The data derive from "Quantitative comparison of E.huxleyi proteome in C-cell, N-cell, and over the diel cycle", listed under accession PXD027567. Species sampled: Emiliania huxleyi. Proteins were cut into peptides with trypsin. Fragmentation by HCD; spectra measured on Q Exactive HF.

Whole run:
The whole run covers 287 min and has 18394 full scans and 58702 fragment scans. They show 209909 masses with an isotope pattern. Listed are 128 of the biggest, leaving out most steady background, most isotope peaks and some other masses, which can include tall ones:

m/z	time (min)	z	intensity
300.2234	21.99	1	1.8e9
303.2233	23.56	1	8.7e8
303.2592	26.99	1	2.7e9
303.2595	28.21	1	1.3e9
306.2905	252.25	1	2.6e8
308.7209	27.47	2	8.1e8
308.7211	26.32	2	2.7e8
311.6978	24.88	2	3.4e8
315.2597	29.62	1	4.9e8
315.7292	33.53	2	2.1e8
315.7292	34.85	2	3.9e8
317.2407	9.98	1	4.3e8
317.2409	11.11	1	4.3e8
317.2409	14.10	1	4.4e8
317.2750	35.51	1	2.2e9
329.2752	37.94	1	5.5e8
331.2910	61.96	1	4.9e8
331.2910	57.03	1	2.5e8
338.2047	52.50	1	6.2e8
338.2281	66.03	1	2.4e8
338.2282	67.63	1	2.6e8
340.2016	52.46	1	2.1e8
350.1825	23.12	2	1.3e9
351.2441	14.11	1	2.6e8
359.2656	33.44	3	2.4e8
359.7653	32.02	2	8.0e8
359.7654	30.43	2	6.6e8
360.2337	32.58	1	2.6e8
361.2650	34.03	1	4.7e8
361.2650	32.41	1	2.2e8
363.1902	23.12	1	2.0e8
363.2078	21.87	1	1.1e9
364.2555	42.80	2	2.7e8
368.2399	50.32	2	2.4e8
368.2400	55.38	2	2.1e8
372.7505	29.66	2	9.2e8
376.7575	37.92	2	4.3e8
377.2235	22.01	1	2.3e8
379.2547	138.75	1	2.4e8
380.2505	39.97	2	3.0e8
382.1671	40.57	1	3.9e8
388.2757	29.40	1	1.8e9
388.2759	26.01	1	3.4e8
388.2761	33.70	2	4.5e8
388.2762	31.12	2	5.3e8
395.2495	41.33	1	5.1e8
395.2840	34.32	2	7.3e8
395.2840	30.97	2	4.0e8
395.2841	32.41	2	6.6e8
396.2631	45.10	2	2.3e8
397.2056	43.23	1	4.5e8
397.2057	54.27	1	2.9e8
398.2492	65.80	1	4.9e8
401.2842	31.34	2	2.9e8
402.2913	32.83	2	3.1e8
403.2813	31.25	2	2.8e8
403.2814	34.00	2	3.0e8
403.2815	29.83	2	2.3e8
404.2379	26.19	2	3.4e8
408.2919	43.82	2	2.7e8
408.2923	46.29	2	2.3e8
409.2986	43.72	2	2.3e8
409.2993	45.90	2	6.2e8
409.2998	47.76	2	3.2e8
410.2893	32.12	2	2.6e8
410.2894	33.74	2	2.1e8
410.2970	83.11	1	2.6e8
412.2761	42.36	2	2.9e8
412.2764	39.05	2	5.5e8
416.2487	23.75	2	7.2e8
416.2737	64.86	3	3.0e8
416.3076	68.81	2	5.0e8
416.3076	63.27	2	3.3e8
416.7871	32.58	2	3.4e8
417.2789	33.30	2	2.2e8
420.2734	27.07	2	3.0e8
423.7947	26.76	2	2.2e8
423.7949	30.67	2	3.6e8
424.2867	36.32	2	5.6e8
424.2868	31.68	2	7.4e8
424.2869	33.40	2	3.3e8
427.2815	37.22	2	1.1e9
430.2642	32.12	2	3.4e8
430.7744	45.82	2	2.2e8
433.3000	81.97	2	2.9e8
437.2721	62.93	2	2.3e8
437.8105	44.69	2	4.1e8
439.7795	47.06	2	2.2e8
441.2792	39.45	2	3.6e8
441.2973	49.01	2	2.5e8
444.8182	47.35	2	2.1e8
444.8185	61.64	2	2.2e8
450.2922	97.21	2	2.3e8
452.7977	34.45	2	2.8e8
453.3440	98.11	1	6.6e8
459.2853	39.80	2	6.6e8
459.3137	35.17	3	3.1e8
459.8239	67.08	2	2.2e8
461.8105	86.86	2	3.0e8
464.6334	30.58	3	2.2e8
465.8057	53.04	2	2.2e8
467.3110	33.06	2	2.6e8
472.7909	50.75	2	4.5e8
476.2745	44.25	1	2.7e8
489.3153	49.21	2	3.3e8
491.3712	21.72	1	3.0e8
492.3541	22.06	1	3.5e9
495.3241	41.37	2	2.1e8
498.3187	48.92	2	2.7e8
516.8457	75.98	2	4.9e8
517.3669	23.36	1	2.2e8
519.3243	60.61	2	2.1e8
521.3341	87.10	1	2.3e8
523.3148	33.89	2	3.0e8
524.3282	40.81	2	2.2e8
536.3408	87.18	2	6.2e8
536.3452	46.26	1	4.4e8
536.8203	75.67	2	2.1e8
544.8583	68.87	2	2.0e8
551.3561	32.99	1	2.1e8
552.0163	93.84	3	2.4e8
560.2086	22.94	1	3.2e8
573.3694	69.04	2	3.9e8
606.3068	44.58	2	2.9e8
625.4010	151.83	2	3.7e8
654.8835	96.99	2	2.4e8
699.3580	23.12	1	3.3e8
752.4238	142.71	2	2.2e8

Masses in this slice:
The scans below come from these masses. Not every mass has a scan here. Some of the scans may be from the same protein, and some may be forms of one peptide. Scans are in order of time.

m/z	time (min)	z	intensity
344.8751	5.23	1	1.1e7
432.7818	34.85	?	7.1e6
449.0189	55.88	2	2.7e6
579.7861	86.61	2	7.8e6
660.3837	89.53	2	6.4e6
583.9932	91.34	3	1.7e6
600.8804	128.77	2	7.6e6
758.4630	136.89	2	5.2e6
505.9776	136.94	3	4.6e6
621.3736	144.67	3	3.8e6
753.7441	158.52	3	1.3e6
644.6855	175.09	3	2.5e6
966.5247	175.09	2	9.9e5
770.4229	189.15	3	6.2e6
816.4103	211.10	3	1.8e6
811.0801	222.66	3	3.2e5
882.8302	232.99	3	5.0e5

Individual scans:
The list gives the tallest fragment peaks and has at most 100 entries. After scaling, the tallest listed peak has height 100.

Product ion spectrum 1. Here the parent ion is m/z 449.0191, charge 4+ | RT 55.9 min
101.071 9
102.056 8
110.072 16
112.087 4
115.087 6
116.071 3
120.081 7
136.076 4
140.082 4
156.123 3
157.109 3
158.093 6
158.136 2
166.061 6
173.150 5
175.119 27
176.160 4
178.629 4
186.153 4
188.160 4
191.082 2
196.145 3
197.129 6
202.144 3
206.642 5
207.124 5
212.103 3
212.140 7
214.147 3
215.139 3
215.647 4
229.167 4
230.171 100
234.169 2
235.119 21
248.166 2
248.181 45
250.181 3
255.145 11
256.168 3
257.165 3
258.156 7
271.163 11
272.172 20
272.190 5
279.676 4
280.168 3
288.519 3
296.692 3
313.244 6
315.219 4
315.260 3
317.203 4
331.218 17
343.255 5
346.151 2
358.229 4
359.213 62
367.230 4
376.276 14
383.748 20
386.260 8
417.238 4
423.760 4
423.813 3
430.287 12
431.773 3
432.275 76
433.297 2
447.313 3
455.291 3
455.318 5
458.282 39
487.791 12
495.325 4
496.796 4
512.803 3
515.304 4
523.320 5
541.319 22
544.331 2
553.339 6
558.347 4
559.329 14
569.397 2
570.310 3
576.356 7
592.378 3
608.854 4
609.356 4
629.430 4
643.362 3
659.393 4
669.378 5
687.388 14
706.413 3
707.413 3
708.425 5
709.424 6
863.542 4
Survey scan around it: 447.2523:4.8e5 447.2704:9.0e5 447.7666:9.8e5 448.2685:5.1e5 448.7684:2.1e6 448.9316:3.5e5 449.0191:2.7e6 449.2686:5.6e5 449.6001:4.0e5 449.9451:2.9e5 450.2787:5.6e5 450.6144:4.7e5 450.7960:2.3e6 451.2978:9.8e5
Match: (tmt)-EVTQLEPHK(tmt)PR picked at isotope +1, probability 99%
Peak labels: 175.119 = y1, 272.172 = y2, 629.430 = y3, 315.219 = y3^2+, 383.748 = y4^2+, 256.168 = y4^3+, 863.542 = y5, 432.275 = y5^2+, 288.519 = y5^3+, 496.796 = y6^2+, 553.339 = y7^2+, 359.213 = b1, 458.282 = b2, 559.329 = b3, 687.388 = b4, 157.109 = y1-H2O, 158.093 = y1-NH3, 255.145 = y2-NH3, 423.760 = y5-NH3^2+, 487.791 = y6-H2O^2+, 544.331 = y7-H2O^2+, 608.854 = y8-NH3^2+, 708.425 = y10-H2O^2+, 541.319 = b3-H2O, 669.378 = b4-H2O, 331.218 = a1, 430.287 = a2, 659.393 = a4, 207.124 = int PH-CO, 235.119 = int PH, 455.318 = int K(tmt)P, 495.325 = int HK(tmt), 592.378 = int PHK(tmt), 101.071 = imm Q, 102.056 = imm E, 110.072 = imm H, 112.087 = imm R-NH3, 230.171 = intact tag, 609.356 = y8-NH3^2+ 13C

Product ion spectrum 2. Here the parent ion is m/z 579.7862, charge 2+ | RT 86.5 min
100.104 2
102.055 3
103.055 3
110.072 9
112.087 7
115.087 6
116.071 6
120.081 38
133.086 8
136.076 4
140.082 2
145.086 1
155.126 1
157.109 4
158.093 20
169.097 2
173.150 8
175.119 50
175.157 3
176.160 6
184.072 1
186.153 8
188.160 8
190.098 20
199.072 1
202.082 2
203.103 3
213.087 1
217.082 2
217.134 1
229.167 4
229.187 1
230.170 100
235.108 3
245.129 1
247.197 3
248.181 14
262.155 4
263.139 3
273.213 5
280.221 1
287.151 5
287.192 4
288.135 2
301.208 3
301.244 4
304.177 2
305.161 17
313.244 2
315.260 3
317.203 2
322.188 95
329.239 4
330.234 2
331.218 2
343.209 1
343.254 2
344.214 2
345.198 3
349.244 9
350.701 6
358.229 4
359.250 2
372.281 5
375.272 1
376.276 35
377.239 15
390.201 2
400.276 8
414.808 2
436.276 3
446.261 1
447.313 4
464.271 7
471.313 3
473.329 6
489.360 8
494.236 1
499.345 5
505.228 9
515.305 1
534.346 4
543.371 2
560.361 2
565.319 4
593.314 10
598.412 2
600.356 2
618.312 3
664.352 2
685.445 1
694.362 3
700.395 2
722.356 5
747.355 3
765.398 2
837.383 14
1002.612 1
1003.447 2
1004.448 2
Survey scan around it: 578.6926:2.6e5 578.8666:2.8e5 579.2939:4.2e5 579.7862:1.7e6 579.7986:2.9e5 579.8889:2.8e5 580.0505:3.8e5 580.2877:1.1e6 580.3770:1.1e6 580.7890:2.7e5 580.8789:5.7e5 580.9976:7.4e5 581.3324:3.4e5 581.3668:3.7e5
Match: (tmt)-FSEEDFR, probability 75%
Peak labels: 175.119 = y1, 322.188 = y2, 377.239 = b1, 464.271 = b2, 593.314 = b3, 722.356 = b4, 837.383 = b5, 157.109 = y1-H2O, 158.093 = y1-NH3, 304.177 = y2-H2O, 305.161 = y2-NH3, 446.261 = b2-H2O, 349.244 = a1, 436.276 = a2, 565.319 = a3, 694.362 = a4, 102.055 = imm E, 112.087 = imm R-NH3, 120.081 = imm F, 230.170 = intact tag

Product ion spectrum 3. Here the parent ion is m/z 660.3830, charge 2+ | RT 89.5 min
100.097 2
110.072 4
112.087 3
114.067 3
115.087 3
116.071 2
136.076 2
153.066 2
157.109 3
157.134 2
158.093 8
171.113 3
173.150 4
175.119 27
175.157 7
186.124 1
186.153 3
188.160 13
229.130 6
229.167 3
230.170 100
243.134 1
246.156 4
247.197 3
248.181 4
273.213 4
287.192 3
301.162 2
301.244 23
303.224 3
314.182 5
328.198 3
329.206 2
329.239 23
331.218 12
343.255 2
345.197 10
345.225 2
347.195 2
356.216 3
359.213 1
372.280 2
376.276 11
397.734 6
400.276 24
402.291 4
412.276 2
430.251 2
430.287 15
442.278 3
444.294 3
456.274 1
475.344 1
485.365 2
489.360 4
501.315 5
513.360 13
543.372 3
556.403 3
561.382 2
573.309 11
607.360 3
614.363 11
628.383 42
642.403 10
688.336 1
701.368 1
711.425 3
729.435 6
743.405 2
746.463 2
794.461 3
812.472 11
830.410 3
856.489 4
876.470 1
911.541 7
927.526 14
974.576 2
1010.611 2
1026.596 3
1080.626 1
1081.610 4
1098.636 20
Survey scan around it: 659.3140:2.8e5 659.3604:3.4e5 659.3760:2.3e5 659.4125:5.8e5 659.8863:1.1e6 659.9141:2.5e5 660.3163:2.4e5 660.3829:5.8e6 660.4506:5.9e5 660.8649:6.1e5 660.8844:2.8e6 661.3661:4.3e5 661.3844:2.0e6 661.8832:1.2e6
Match: (tmt)-DIDQELK(tmt) picked at isotope +1, probability 55%
Peak labels: 376.276 = y1, 489.360 = y2, 746.463 = y4, 974.576 = y6, 345.197 = b1, 573.309 = b3, 701.368 = b4, 830.410 = b5, 729.435 = y4-NH3, 430.287 = a2, 230.170 = intact tag

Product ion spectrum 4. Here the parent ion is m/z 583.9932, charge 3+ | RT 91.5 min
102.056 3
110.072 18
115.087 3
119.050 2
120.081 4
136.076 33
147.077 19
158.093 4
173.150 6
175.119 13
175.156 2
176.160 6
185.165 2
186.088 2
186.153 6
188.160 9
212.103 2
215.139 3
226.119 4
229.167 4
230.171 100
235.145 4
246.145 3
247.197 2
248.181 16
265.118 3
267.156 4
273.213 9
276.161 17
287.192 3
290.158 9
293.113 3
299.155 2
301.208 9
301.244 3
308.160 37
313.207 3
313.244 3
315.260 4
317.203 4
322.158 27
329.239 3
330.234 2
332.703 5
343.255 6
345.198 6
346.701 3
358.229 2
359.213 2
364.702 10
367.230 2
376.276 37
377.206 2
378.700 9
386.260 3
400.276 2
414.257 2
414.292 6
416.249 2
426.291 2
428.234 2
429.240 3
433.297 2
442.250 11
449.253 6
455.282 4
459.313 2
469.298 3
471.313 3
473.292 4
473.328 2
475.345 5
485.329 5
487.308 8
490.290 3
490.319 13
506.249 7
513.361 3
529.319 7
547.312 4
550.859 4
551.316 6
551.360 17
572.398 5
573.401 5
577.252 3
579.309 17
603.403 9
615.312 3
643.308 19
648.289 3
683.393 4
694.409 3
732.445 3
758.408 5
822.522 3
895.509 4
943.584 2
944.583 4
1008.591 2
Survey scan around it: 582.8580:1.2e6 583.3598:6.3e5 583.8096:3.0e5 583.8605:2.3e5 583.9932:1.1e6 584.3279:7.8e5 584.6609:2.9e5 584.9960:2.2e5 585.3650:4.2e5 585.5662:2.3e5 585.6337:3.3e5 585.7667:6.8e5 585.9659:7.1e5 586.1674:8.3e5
Match: (tmt)-M(ox)EHIVYELNK(tmt), probability 99%
Peak labels: 376.276 = y1, 490.319 = y2, 603.403 = y3, 732.445 = y4, 895.509 = y5, 377.206 = b1, 506.249 = b2, 643.308 = b3, 322.158 = b3^2+, 378.700 = b4^2+, 428.234 = b5^2+, 473.292 = y2-NH3, 442.250 = b2-CH4SO, 579.309 = b3-CH4SO, 615.312 = a3, 102.056 = imm E, 110.072 = imm H, 136.076 = imm Y, 230.171 = intact tag

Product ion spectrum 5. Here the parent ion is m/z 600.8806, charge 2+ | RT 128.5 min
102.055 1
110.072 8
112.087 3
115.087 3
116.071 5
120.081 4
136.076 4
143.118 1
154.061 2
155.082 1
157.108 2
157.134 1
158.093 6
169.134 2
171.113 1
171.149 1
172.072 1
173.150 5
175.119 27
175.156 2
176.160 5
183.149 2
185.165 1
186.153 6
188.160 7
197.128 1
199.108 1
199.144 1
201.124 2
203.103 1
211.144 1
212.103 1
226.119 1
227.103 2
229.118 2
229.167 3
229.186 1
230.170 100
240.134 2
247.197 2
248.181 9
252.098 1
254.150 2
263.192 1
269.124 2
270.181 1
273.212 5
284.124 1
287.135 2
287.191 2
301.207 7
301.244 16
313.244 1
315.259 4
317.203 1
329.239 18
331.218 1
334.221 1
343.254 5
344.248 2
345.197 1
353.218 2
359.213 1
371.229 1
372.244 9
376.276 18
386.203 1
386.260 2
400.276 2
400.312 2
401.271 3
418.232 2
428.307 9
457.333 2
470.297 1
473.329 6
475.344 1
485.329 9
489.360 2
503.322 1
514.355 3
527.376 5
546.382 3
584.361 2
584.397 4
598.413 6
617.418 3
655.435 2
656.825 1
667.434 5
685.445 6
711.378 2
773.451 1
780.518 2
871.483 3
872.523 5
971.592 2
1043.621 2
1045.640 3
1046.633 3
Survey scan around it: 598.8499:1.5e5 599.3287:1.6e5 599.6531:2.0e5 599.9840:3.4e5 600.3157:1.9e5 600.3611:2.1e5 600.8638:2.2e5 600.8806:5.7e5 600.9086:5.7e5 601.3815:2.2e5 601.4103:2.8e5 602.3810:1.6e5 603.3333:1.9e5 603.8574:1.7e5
Match: (tmt)-VVVASLVER, probability 99%
Peak labels: 175.119 = y1, 773.451 = y7, 872.523 = y8, 329.239 = b1, 428.307 = b2, 527.376 = b3, 598.413 = b4, 685.445 = b5, 157.108 = y1-H2O, 158.093 = y1-NH3, 287.135 = y2-NH3, 386.203 = y3-NH3, 667.434 = b5-H2O, 780.518 = b6-H2O, 301.244 = a1, 400.312 = a2, 270.181 = int VVA, 371.229 = int VASL, 102.055 = imm E, 112.087 = imm R-NH3, 230.170 = intact tag

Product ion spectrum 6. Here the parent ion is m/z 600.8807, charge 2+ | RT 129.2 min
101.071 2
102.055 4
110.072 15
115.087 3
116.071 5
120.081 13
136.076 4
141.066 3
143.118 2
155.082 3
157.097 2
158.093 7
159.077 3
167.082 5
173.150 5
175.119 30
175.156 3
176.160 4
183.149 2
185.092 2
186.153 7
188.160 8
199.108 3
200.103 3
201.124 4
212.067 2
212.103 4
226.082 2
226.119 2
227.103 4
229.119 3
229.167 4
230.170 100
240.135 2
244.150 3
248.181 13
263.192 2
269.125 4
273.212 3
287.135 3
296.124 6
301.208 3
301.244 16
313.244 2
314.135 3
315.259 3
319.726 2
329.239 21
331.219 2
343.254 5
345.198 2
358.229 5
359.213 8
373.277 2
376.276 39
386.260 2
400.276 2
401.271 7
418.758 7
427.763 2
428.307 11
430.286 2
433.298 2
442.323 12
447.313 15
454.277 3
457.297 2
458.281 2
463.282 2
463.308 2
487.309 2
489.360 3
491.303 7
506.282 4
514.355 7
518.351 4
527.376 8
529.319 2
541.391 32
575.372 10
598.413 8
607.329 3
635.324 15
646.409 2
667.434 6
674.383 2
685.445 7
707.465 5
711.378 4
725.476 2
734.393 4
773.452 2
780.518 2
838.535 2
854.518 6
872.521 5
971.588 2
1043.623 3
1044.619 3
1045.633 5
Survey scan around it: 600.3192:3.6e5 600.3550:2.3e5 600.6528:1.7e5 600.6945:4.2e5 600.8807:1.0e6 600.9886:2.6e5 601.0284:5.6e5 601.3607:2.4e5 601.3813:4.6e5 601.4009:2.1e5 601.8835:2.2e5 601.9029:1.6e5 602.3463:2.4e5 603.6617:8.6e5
The same precursor as scan 5. Recurring here: scan 5's b1, b2, b3, b4, b5, y1, y7 and y8.
Match: (tmt)-VVVASLVER, probability 98%
Peak labels: 175.119 = y1, 674.383 = y6, 773.452 = y7, 872.521 = y8, 329.239 = b1, 428.307 = b2, 527.376 = b3, 598.413 = b4, 685.445 = b5, 158.093 = y1-NH3, 287.135 = y2-NH3, 427.763 = y8-H2O^2+, 667.434 = b5-H2O, 780.518 = b6-H2O, 301.244 = a1, 102.055 = imm E, 230.170 = intact tag

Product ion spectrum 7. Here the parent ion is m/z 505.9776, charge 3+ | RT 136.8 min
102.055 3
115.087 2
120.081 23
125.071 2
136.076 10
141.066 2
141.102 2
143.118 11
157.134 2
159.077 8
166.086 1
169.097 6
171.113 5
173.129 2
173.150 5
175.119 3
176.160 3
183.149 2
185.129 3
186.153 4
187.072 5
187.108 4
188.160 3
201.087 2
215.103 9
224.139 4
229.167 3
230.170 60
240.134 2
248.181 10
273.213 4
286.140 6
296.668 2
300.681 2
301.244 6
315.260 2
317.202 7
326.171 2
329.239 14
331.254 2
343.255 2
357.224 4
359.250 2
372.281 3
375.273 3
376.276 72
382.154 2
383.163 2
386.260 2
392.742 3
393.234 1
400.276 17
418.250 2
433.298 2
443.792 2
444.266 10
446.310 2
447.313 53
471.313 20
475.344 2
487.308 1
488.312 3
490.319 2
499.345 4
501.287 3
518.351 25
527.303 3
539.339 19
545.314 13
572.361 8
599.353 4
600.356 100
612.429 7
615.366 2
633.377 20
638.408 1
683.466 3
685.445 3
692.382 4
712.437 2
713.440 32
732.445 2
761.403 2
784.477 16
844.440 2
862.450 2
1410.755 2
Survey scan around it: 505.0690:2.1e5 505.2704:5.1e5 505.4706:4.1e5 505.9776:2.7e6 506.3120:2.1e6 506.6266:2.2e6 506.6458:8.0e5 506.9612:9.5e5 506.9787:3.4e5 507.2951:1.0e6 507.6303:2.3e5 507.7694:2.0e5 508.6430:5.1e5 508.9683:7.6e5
Match: (tmt)-VAAELAVDAAK(tmt), probability 99%
Peak labels: 376.276 = y1, 447.313 = y2, 518.351 = y3, 633.377 = y4, 732.445 = y5, 329.239 = b1, 400.276 = b2, 471.313 = b3, 600.356 = b4, 713.440 = b5, 784.477 = b6, 359.250 = y1-NH3, 615.366 = y4-H2O, 301.244 = a1, 372.281 = a2, 572.361 = a4, 685.445 = a5, 143.118 = int AV-CO, 157.134 = int LA-CO, 159.077 = int DA-CO, 171.113 = int AV, 185.129 = int LA, 187.072 = int DA, 187.108 = int VD-CO, 201.087 = int AE, 215.103 = int VD, 286.140 = int AVD, 102.055 = imm E, 230.170 = intact tag

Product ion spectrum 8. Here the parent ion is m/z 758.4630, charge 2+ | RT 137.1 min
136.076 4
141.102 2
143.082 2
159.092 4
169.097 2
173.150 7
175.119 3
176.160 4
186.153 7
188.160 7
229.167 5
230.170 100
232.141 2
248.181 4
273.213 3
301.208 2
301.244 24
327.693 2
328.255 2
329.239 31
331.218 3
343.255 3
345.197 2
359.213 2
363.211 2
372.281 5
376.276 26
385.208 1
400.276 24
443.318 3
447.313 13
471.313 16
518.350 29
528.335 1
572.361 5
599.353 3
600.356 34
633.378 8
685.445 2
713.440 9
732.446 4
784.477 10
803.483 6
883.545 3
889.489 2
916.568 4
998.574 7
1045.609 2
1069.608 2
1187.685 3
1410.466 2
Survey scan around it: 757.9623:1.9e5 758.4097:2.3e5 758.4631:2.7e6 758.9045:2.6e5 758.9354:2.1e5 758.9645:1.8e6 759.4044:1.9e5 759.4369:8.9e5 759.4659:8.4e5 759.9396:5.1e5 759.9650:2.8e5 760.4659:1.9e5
Same neutral mass as scan 7, in a different charge state and at about the same time. Recurring here: that scan's b4, b5, b6, y1, y2, y3, y4 and y5.
Match: (tmt)-VAAELAVDAAK(tmt), probability 99%
Peak labels: 376.276 = y1, 447.313 = y2, 518.350 = y3, 633.378 = y4, 732.446 = y5, 803.483 = y6, 916.568 = y7, 1045.609 = y8, 1187.685 = y10, 329.239 = b1, 400.276 = b2, 471.313 = b3, 600.356 = b4, 713.440 = b5, 784.477 = b6, 883.545 = b7, 998.574 = b8, 1069.608 = b9, 301.244 = a1, 372.281 = a2, 443.318 = a3, 572.361 = a4, 685.445 = a5, 143.082 = int AA, 385.208 = int AAEL, 230.170 = intact tag

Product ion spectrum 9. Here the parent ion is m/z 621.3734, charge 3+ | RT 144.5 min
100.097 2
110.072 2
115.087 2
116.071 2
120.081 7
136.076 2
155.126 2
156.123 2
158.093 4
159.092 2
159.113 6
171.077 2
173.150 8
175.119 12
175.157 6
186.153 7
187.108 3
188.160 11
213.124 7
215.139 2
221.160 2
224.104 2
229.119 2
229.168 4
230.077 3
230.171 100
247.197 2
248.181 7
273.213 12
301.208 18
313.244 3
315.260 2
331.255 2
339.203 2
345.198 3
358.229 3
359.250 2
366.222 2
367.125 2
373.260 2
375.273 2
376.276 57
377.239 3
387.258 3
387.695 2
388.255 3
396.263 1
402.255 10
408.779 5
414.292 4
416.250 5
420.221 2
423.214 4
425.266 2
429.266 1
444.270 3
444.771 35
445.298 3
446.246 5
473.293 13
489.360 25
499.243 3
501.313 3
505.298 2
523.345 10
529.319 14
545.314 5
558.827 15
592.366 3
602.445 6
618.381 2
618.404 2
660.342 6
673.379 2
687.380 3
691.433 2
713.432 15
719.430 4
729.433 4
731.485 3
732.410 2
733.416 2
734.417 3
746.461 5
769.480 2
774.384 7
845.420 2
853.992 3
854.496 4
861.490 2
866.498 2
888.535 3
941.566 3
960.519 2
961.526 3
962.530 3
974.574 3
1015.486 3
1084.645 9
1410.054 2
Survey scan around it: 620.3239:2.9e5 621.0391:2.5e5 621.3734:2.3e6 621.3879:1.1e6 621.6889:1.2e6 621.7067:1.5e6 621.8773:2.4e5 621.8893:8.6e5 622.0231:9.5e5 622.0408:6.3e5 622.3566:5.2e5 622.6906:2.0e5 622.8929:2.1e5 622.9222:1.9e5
Match: (tmt)-WK(tmt)DIDQELK(tmt), probability 99%
Peak labels: 376.276 = y1, 489.360 = y2, 618.404 = y3, 746.461 = y4, 861.490 = y5, 974.574 = y6, 416.250 = b1, 387.258 = b2^2+, 888.535 = b3, 444.771 = b3^2+, 501.313 = b4^2+, 558.827 = b5^2+, 687.380 = b7^2+, 359.250 = y1-NH3, 729.433 = y4-NH3, 388.255 = a1, 159.092 = imm W, 230.171 = intact tag

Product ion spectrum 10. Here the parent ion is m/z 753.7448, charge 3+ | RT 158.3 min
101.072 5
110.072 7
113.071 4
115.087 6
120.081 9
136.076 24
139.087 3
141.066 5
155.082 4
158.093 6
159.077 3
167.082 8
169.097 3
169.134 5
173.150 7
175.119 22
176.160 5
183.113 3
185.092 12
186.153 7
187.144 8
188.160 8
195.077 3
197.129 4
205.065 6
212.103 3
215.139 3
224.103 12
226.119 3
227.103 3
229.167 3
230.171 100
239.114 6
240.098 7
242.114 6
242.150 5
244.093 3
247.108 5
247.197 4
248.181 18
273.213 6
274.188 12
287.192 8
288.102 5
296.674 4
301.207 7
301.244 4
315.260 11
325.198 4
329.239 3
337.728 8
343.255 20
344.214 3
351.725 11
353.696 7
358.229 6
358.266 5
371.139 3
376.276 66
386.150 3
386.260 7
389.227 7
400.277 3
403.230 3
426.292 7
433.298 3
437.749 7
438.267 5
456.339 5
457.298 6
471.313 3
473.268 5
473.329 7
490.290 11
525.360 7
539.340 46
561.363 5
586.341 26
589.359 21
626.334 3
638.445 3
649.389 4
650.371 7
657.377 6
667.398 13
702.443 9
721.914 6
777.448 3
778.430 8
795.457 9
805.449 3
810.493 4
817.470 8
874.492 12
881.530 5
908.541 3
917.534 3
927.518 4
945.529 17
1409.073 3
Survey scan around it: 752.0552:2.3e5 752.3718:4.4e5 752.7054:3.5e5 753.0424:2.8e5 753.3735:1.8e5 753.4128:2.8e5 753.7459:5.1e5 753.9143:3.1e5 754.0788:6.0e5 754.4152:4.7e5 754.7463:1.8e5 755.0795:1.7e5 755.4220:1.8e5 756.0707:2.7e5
Match: (tmt)-IM(ox)VIDGAM(ox)GTTIQQYK(tmt), probability 99%
Peak labels: 376.276 = y1, 539.340 = y2, 667.398 = y3, 795.457 = y4, 908.541 = y5, 343.255 = b1, 490.290 = b2, 589.359 = b3, 702.443 = b4, 817.470 = b5, 874.492 = b6, 945.529 = b7, 358.266 = y1-H2O, 649.389 = y3-H2O, 650.371 = y3-NH3, 777.448 = y4-H2O, 778.430 = y4-NH3, 426.292 = b2-CH4SO, 525.360 = b3-CH4SO, 638.445 = b4-CH4SO, 810.493 = b6-CH4SO, 881.530 = b7-CH4SO, 927.518 = b7-H2O, 315.260 = a1, 561.363 = a3, 917.534 = a7, 244.093 = int DGA, 101.072 = imm Q, 136.076 = imm Y, 230.171 = intact tag

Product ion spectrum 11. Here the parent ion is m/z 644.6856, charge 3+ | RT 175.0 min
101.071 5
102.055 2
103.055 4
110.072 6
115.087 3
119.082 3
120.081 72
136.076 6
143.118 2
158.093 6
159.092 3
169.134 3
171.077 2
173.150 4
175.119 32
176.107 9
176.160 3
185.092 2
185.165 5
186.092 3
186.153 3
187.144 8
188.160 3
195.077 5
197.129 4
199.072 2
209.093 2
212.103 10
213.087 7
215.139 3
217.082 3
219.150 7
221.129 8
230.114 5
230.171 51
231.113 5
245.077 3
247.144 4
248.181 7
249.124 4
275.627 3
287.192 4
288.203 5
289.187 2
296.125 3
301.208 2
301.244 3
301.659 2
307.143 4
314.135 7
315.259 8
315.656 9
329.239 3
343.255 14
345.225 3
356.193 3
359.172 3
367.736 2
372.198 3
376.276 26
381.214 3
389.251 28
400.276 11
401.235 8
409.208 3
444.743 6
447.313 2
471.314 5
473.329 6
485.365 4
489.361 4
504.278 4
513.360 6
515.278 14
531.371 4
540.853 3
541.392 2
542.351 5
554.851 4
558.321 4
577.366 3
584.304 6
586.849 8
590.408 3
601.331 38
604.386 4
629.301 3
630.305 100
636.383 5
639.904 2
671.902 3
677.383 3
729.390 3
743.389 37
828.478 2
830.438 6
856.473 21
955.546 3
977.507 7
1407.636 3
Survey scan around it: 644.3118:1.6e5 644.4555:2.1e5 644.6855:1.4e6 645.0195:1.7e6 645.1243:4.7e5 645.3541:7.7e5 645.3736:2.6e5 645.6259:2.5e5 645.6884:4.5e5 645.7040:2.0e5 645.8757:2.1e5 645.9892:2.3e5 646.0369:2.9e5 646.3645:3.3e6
Match: (tmt)-GNNDLLVFTQPDTIR, probability 99%
Peak labels: 175.119 = y1, 288.203 = y2, 389.251 = y3, 504.278 = y4, 601.331 = y5, 729.390 = y6, 830.438 = y7, 977.507 = y8, 287.192 = b1, 401.235 = b2, 515.278 = b3, 630.305 = b4, 743.389 = b5, 856.473 = b6, 955.546 = b7, 158.093 = y1-NH3, 584.304 = y5-NH3, 356.193 = y6-H2O^2+, 828.478 = a6, 185.092 = int PD-CO, 187.144 = int TI-CO, 197.129 = int TI-H2O, 199.072 = int DT-H2O, 212.103 = int TQ-H2O, 213.087 = int PD, 215.139 = int TI, 217.082 = int DT, 219.150 = int VF-CO, 221.129 = int FT-CO, 230.114 = int TQ, 231.113 = int FT-H2O, 247.144 = int VF, 249.124 = int FT, 296.125 = int PDT-H2O, 314.135 = int PDT, 101.071 = imm Q, 120.081 = imm F, 230.171 = intact tag

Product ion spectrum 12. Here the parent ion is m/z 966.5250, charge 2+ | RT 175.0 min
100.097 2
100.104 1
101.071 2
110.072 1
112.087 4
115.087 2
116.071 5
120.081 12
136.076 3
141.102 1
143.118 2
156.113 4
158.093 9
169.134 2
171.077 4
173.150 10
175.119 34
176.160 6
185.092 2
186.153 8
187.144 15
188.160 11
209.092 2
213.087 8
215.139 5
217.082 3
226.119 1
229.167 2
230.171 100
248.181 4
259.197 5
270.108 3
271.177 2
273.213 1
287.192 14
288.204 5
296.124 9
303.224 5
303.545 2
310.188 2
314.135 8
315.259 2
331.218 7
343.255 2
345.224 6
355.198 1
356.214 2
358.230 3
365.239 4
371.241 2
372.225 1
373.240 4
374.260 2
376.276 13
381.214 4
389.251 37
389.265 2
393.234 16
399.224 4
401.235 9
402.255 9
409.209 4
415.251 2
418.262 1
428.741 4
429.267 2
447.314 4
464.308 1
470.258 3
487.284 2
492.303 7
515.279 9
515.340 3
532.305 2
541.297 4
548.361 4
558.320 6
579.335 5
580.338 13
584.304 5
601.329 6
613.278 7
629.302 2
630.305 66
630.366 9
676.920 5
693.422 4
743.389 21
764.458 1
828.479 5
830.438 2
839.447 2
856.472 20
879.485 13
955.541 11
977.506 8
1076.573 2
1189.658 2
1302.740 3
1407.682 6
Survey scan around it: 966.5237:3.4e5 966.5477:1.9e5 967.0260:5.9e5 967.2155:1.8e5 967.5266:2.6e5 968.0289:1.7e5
The same neutral mass as scan 11, in a different charge state and at about the same time. Shared peaks include scan 11's b6, b7, y1, y2, y3, y5, y7 and y8.
Match: (tmt)-GNNDLLVFTQPDTIR, probability 99%
Peak labels: 175.119 = y1, 288.204 = y2, 389.251 = y3, 601.329 = y5, 830.438 = y7, 977.506 = y8, 1076.573 = y9, 1189.658 = y10, 1302.740 = y11, 287.192 = b1, 401.235 = b2, 515.279 = b3, 630.305 = b4, 743.389 = b5, 856.472 = b6, 955.541 = b7, 158.093 = y1-NH3, 271.177 = y2-NH3, 371.241 = y3-H2O, 372.225 = y3-NH3, 584.304 = y5-NH3, 613.278 = b4-NH3, 839.447 = b6-NH3, 259.197 = a1, 373.240 = a2, 487.284 = a3, 828.479 = a6, 185.092 = int PD-CO, 187.144 = int TI-CO, 213.087 = int PD, 215.139 = int TI, 217.082 = int DT, 226.119 = int QP, 296.124 = int PDT-H2O, 314.135 = int PDT, 101.071 = imm Q, 112.087 = imm R-NH3, 120.081 = imm F, 230.171 = intact tag

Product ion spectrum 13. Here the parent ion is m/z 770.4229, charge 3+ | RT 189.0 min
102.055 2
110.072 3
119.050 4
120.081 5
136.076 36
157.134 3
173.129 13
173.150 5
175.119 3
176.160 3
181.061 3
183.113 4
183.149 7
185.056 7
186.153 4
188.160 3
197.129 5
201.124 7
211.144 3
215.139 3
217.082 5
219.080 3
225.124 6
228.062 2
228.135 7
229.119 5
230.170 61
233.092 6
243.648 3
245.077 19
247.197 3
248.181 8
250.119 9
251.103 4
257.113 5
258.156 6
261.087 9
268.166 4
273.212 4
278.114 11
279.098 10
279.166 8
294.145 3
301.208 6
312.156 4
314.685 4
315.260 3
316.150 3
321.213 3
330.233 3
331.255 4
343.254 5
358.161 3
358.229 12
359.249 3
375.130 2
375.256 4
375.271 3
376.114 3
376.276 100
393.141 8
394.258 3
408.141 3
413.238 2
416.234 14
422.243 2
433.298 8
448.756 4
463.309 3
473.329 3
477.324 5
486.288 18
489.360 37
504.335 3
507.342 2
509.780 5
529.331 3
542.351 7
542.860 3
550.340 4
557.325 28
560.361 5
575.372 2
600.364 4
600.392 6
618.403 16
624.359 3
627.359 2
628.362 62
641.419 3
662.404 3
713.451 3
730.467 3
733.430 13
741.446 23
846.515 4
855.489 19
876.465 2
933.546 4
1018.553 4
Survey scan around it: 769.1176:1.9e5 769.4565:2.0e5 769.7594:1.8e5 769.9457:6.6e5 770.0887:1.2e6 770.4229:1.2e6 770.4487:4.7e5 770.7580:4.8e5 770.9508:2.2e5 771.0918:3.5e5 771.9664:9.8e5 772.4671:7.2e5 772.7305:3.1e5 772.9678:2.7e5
Match: (tmt)-QQAAINYDELSLDELK(tmt) picked at isotope +1, probability 99%
Peak labels: 376.276 = y1, 489.360 = y2, 618.403 = y3, 733.430 = y4, 846.515 = y5, 933.546 = y6, 876.465 = y13^2+, 358.229 = b1, 486.288 = b2, 557.325 = b3, 628.362 = b4, 741.446 = b5, 855.489 = b6, 1018.553 = b7, 359.249 = y1-NH3, 600.392 = y3-H2O, 330.233 = a1, 529.331 = a3, 600.364 = a4, 713.451 = a5, 173.129 = int LS-CO, 183.113 = int LS-H2O, 201.124 = int LS, 217.082 = int DE-CO, 228.135 = int IN, 229.119 = int LD, 245.077 = int DE, 250.119 = int NY-CO, 251.103 = int YD-CO, 278.114 = int NY, 279.098 = int YD, 316.150 = int SLD, 358.161 = int DEL, 393.141 = int NYD, 408.141 = int YDE, 102.055 = imm E, 136.076 = imm Y, 230.170 = intact tag

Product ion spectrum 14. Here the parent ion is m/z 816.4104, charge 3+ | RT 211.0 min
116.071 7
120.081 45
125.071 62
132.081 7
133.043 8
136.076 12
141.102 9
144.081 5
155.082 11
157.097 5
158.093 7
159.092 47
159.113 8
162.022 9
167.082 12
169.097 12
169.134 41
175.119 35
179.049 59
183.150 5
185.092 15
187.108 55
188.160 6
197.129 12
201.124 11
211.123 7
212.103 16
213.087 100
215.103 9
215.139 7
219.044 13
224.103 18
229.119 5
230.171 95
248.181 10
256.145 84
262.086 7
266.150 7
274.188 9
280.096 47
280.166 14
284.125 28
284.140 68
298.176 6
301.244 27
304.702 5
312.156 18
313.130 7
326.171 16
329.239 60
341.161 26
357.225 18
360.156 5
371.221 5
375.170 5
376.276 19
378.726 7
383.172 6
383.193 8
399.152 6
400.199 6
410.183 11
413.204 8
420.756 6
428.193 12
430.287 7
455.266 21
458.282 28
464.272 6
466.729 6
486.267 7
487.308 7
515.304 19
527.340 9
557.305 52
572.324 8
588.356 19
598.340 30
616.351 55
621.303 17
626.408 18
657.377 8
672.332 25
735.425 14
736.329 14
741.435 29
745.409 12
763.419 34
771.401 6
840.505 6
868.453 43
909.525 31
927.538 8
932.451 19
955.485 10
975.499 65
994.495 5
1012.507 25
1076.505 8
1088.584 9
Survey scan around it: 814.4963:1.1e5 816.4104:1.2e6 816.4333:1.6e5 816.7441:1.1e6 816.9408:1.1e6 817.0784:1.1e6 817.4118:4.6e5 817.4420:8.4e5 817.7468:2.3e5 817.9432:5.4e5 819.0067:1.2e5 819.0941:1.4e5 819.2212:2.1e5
Match: (tmt)-VEGTFPDLPWGSPVDAEM(ox)VR, probability 99%
Peak labels: 175.119 = y1, 274.188 = y2, 621.303 = y5, 736.329 = y6, 932.451 = y8, 466.729 = y8^2+, 1076.505 = y10, 329.239 = b1, 458.282 = b2, 515.304 = b3, 616.351 = b4, 763.419 = b5, 975.499 = b7, 1088.584 = b8, 158.093 = y1-NH3, 357.225 = y3-CH4SO, 486.267 = y4-CH4SO, 557.305 = y5-CH4SO, 672.332 = y6-CH4SO, 360.156 = y6-NH3^2+, 771.401 = y7-CH4SO, 868.453 = y8-CH4SO, 955.485 = y9-CH4SO, 1012.507 = y10-CH4SO, 598.340 = b4-H2O, 745.409 = b5-H2O, 301.244 = a1, 430.287 = a2, 487.308 = a3, 588.356 = a4, 735.425 = a5, 312.156 = int PVD, 326.171 = int PDL, 341.161 = int PWG, 383.193 = int PVDA, 428.193 = int PWGS, 120.081 = imm F, 159.092 = imm W, 230.171 = intact tag

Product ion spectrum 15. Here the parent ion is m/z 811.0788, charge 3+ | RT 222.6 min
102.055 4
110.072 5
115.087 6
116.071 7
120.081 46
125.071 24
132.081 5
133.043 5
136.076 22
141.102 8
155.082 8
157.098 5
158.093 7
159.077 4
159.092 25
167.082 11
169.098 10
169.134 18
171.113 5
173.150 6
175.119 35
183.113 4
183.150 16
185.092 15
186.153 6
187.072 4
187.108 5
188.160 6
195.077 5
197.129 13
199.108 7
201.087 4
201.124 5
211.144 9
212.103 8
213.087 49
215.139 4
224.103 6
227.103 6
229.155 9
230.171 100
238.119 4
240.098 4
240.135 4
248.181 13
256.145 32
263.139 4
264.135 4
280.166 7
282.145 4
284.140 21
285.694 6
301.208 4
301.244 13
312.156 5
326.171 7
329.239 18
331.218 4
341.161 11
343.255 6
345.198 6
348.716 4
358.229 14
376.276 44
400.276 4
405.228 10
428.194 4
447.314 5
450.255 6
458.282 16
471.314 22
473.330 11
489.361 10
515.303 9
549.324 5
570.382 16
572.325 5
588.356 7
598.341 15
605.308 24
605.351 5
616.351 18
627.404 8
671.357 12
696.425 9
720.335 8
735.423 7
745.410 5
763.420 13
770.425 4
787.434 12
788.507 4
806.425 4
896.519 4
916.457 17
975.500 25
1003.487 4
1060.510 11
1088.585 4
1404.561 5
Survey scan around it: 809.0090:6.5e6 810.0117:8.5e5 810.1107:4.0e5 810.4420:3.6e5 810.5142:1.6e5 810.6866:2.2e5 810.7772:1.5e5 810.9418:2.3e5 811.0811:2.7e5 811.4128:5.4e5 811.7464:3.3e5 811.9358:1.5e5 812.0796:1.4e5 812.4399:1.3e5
Against scan 14, the neutral mass is about 15.99 Da lighter. Recurring here: scan 14's b1, b2, b3, b4, b5, b7, b8 and y1. Moved by the same mass: scan 14's y5 to 605.308, y6 to 720.335, y8 to 916.457, y10 to 1060.510.
Match: (tmt)-VEGTFPDLPWGSPVDAEMVR, probability 99%
Peak labels: 175.119 = y1, 405.228 = y3, 605.308 = y5, 720.335 = y6, 916.457 = y8, 1003.487 = y9, 1060.510 = y10, 329.239 = b1, 458.282 = b2, 515.303 = b3, 616.351 = b4, 763.420 = b5, 975.500 = b7, 1088.585 = b8, 158.093 = y1-NH3, 598.341 = b4-H2O, 745.410 = b5-H2O, 301.244 = a1, 588.356 = a4, 735.423 = a5, 312.156 = int PVD, 326.171 = int PDL, 341.161 = int PWG, 428.194 = int PWGS, 102.055 = imm E, 120.081 = imm F, 159.092 = imm W, 230.171 = intact tag

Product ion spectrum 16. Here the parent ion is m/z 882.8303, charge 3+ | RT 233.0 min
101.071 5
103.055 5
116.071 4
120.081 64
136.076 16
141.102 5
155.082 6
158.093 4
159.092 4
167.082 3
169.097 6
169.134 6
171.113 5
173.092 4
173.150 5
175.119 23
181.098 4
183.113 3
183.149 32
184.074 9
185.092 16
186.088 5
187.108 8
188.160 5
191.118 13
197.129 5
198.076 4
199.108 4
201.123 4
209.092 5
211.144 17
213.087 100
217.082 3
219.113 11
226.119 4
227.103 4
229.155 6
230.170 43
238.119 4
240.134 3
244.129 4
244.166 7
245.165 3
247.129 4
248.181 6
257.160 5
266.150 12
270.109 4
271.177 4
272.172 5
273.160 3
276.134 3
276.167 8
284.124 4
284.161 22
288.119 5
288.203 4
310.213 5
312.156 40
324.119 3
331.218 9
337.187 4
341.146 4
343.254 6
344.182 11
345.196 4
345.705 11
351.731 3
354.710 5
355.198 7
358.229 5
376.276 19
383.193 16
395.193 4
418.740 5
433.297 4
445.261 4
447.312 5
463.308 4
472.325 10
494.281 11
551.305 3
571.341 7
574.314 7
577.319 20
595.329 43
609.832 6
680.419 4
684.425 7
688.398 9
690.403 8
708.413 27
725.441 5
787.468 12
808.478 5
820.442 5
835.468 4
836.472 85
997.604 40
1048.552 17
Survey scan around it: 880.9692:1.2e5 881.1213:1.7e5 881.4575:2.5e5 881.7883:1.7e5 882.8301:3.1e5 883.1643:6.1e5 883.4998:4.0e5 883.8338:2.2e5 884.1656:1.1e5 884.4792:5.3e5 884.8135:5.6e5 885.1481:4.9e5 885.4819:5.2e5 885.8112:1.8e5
Match: (tmt)-TYTIQPDVAFAGGVPIVSEALLR, probability 99%
Peak labels: 175.119 = y1, 288.203 = y2, 472.325 = y4, 688.398 = y6, 787.468 = y7, 997.604 = y9, 331.218 = b1, 494.281 = b2, 595.329 = b3, 708.413 = b4, 836.472 = b5, 1048.552 = b7, 158.093 = y1-NH3, 271.177 = y2-NH3, 577.319 = b3-H2O, 690.403 = b4-H2O, 680.419 = a4, 808.478 = a5, 186.088 = int AGG, 270.109 = int SEA-H2O, 276.134 = int FAG, 288.119 = int SEA, 310.213 = int VPI, 312.156 = int PDV, 341.146 = int QPD, 383.193 = int PDVA, 101.071 = imm Q, 120.081 = imm F, 136.076 = imm Y, 230.170 = intact tag

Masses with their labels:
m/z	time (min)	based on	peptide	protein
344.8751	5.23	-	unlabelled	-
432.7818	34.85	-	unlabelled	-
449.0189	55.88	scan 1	(tmt)-EVTQLEPHK(tmt)PR picked at isotope +1	methionine synthase (A0A7S3WRV9)
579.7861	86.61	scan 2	(tmt)-FSEEDFR (uncertain)	methionine synthase (A0A7S3WRV9), if the peptide is right
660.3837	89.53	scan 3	(tmt)-DIDQELK(tmt) picked at isotope +1 (uncertain)	methionine synthase (A0A7S3WRV9), if the peptide is right
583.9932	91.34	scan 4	(tmt)-M(ox)EHIVYELNK(tmt)	methionine synthase (A0A7S3WRV9)
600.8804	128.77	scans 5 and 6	(tmt)-VVVASLVER	methionine synthase (A0A7S3WRV9)
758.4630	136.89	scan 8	(tmt)-VAAELAVDAAK(tmt)	methionine synthase (A0A7S3WRV9)
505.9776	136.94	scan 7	(tmt)-VAAELAVDAAK(tmt)	methionine synthase (A0A7S3WRV9)
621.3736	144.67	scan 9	(tmt)-WK(tmt)DIDQELK(tmt)	methionine synthase (A0A7S3WRV9)
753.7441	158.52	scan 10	(tmt)-IM(ox)VIDGAM(ox)GTTIQQYK(tmt)	methionine synthase (A0A7S3WRV9)
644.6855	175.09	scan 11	(tmt)-GNNDLLVFTQPDTIR	methionine synthase (A0A7S3WRV9)
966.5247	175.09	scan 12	(tmt)-GNNDLLVFTQPDTIR	methionine synthase (A0A7S3WRV9)
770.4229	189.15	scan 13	(tmt)-QQAAINYDELSLDELK(tmt) picked at isotope +1	methionine synthase (A0A7S3WRV9)
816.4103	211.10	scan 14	(tmt)-VEGTFPDLPWGSPVDAEM(ox)VR	a variant or close relative of methionine synthase (A0A7S3WRV9)
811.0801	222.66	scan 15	(tmt)-VEGTFPDLPWGSPVDAEMVR	a variant or close relative of methionine synthase (A0A7S3WRV9)
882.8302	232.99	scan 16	(tmt)-TYTIQPDVAFAGGVPIVSEALLR	Uncharacterized protein (R1DQ09)

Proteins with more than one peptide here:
- Scans 1, 4, 5, 6, 7, 8, 9, 10, 11, 12, 13, 14 and 15: 9 peptides of methionine synthase (EHUX00137_LOCUS31863, A0A7S3WRV9) or of its close relatives. Scans 2 and 3 may belong here too.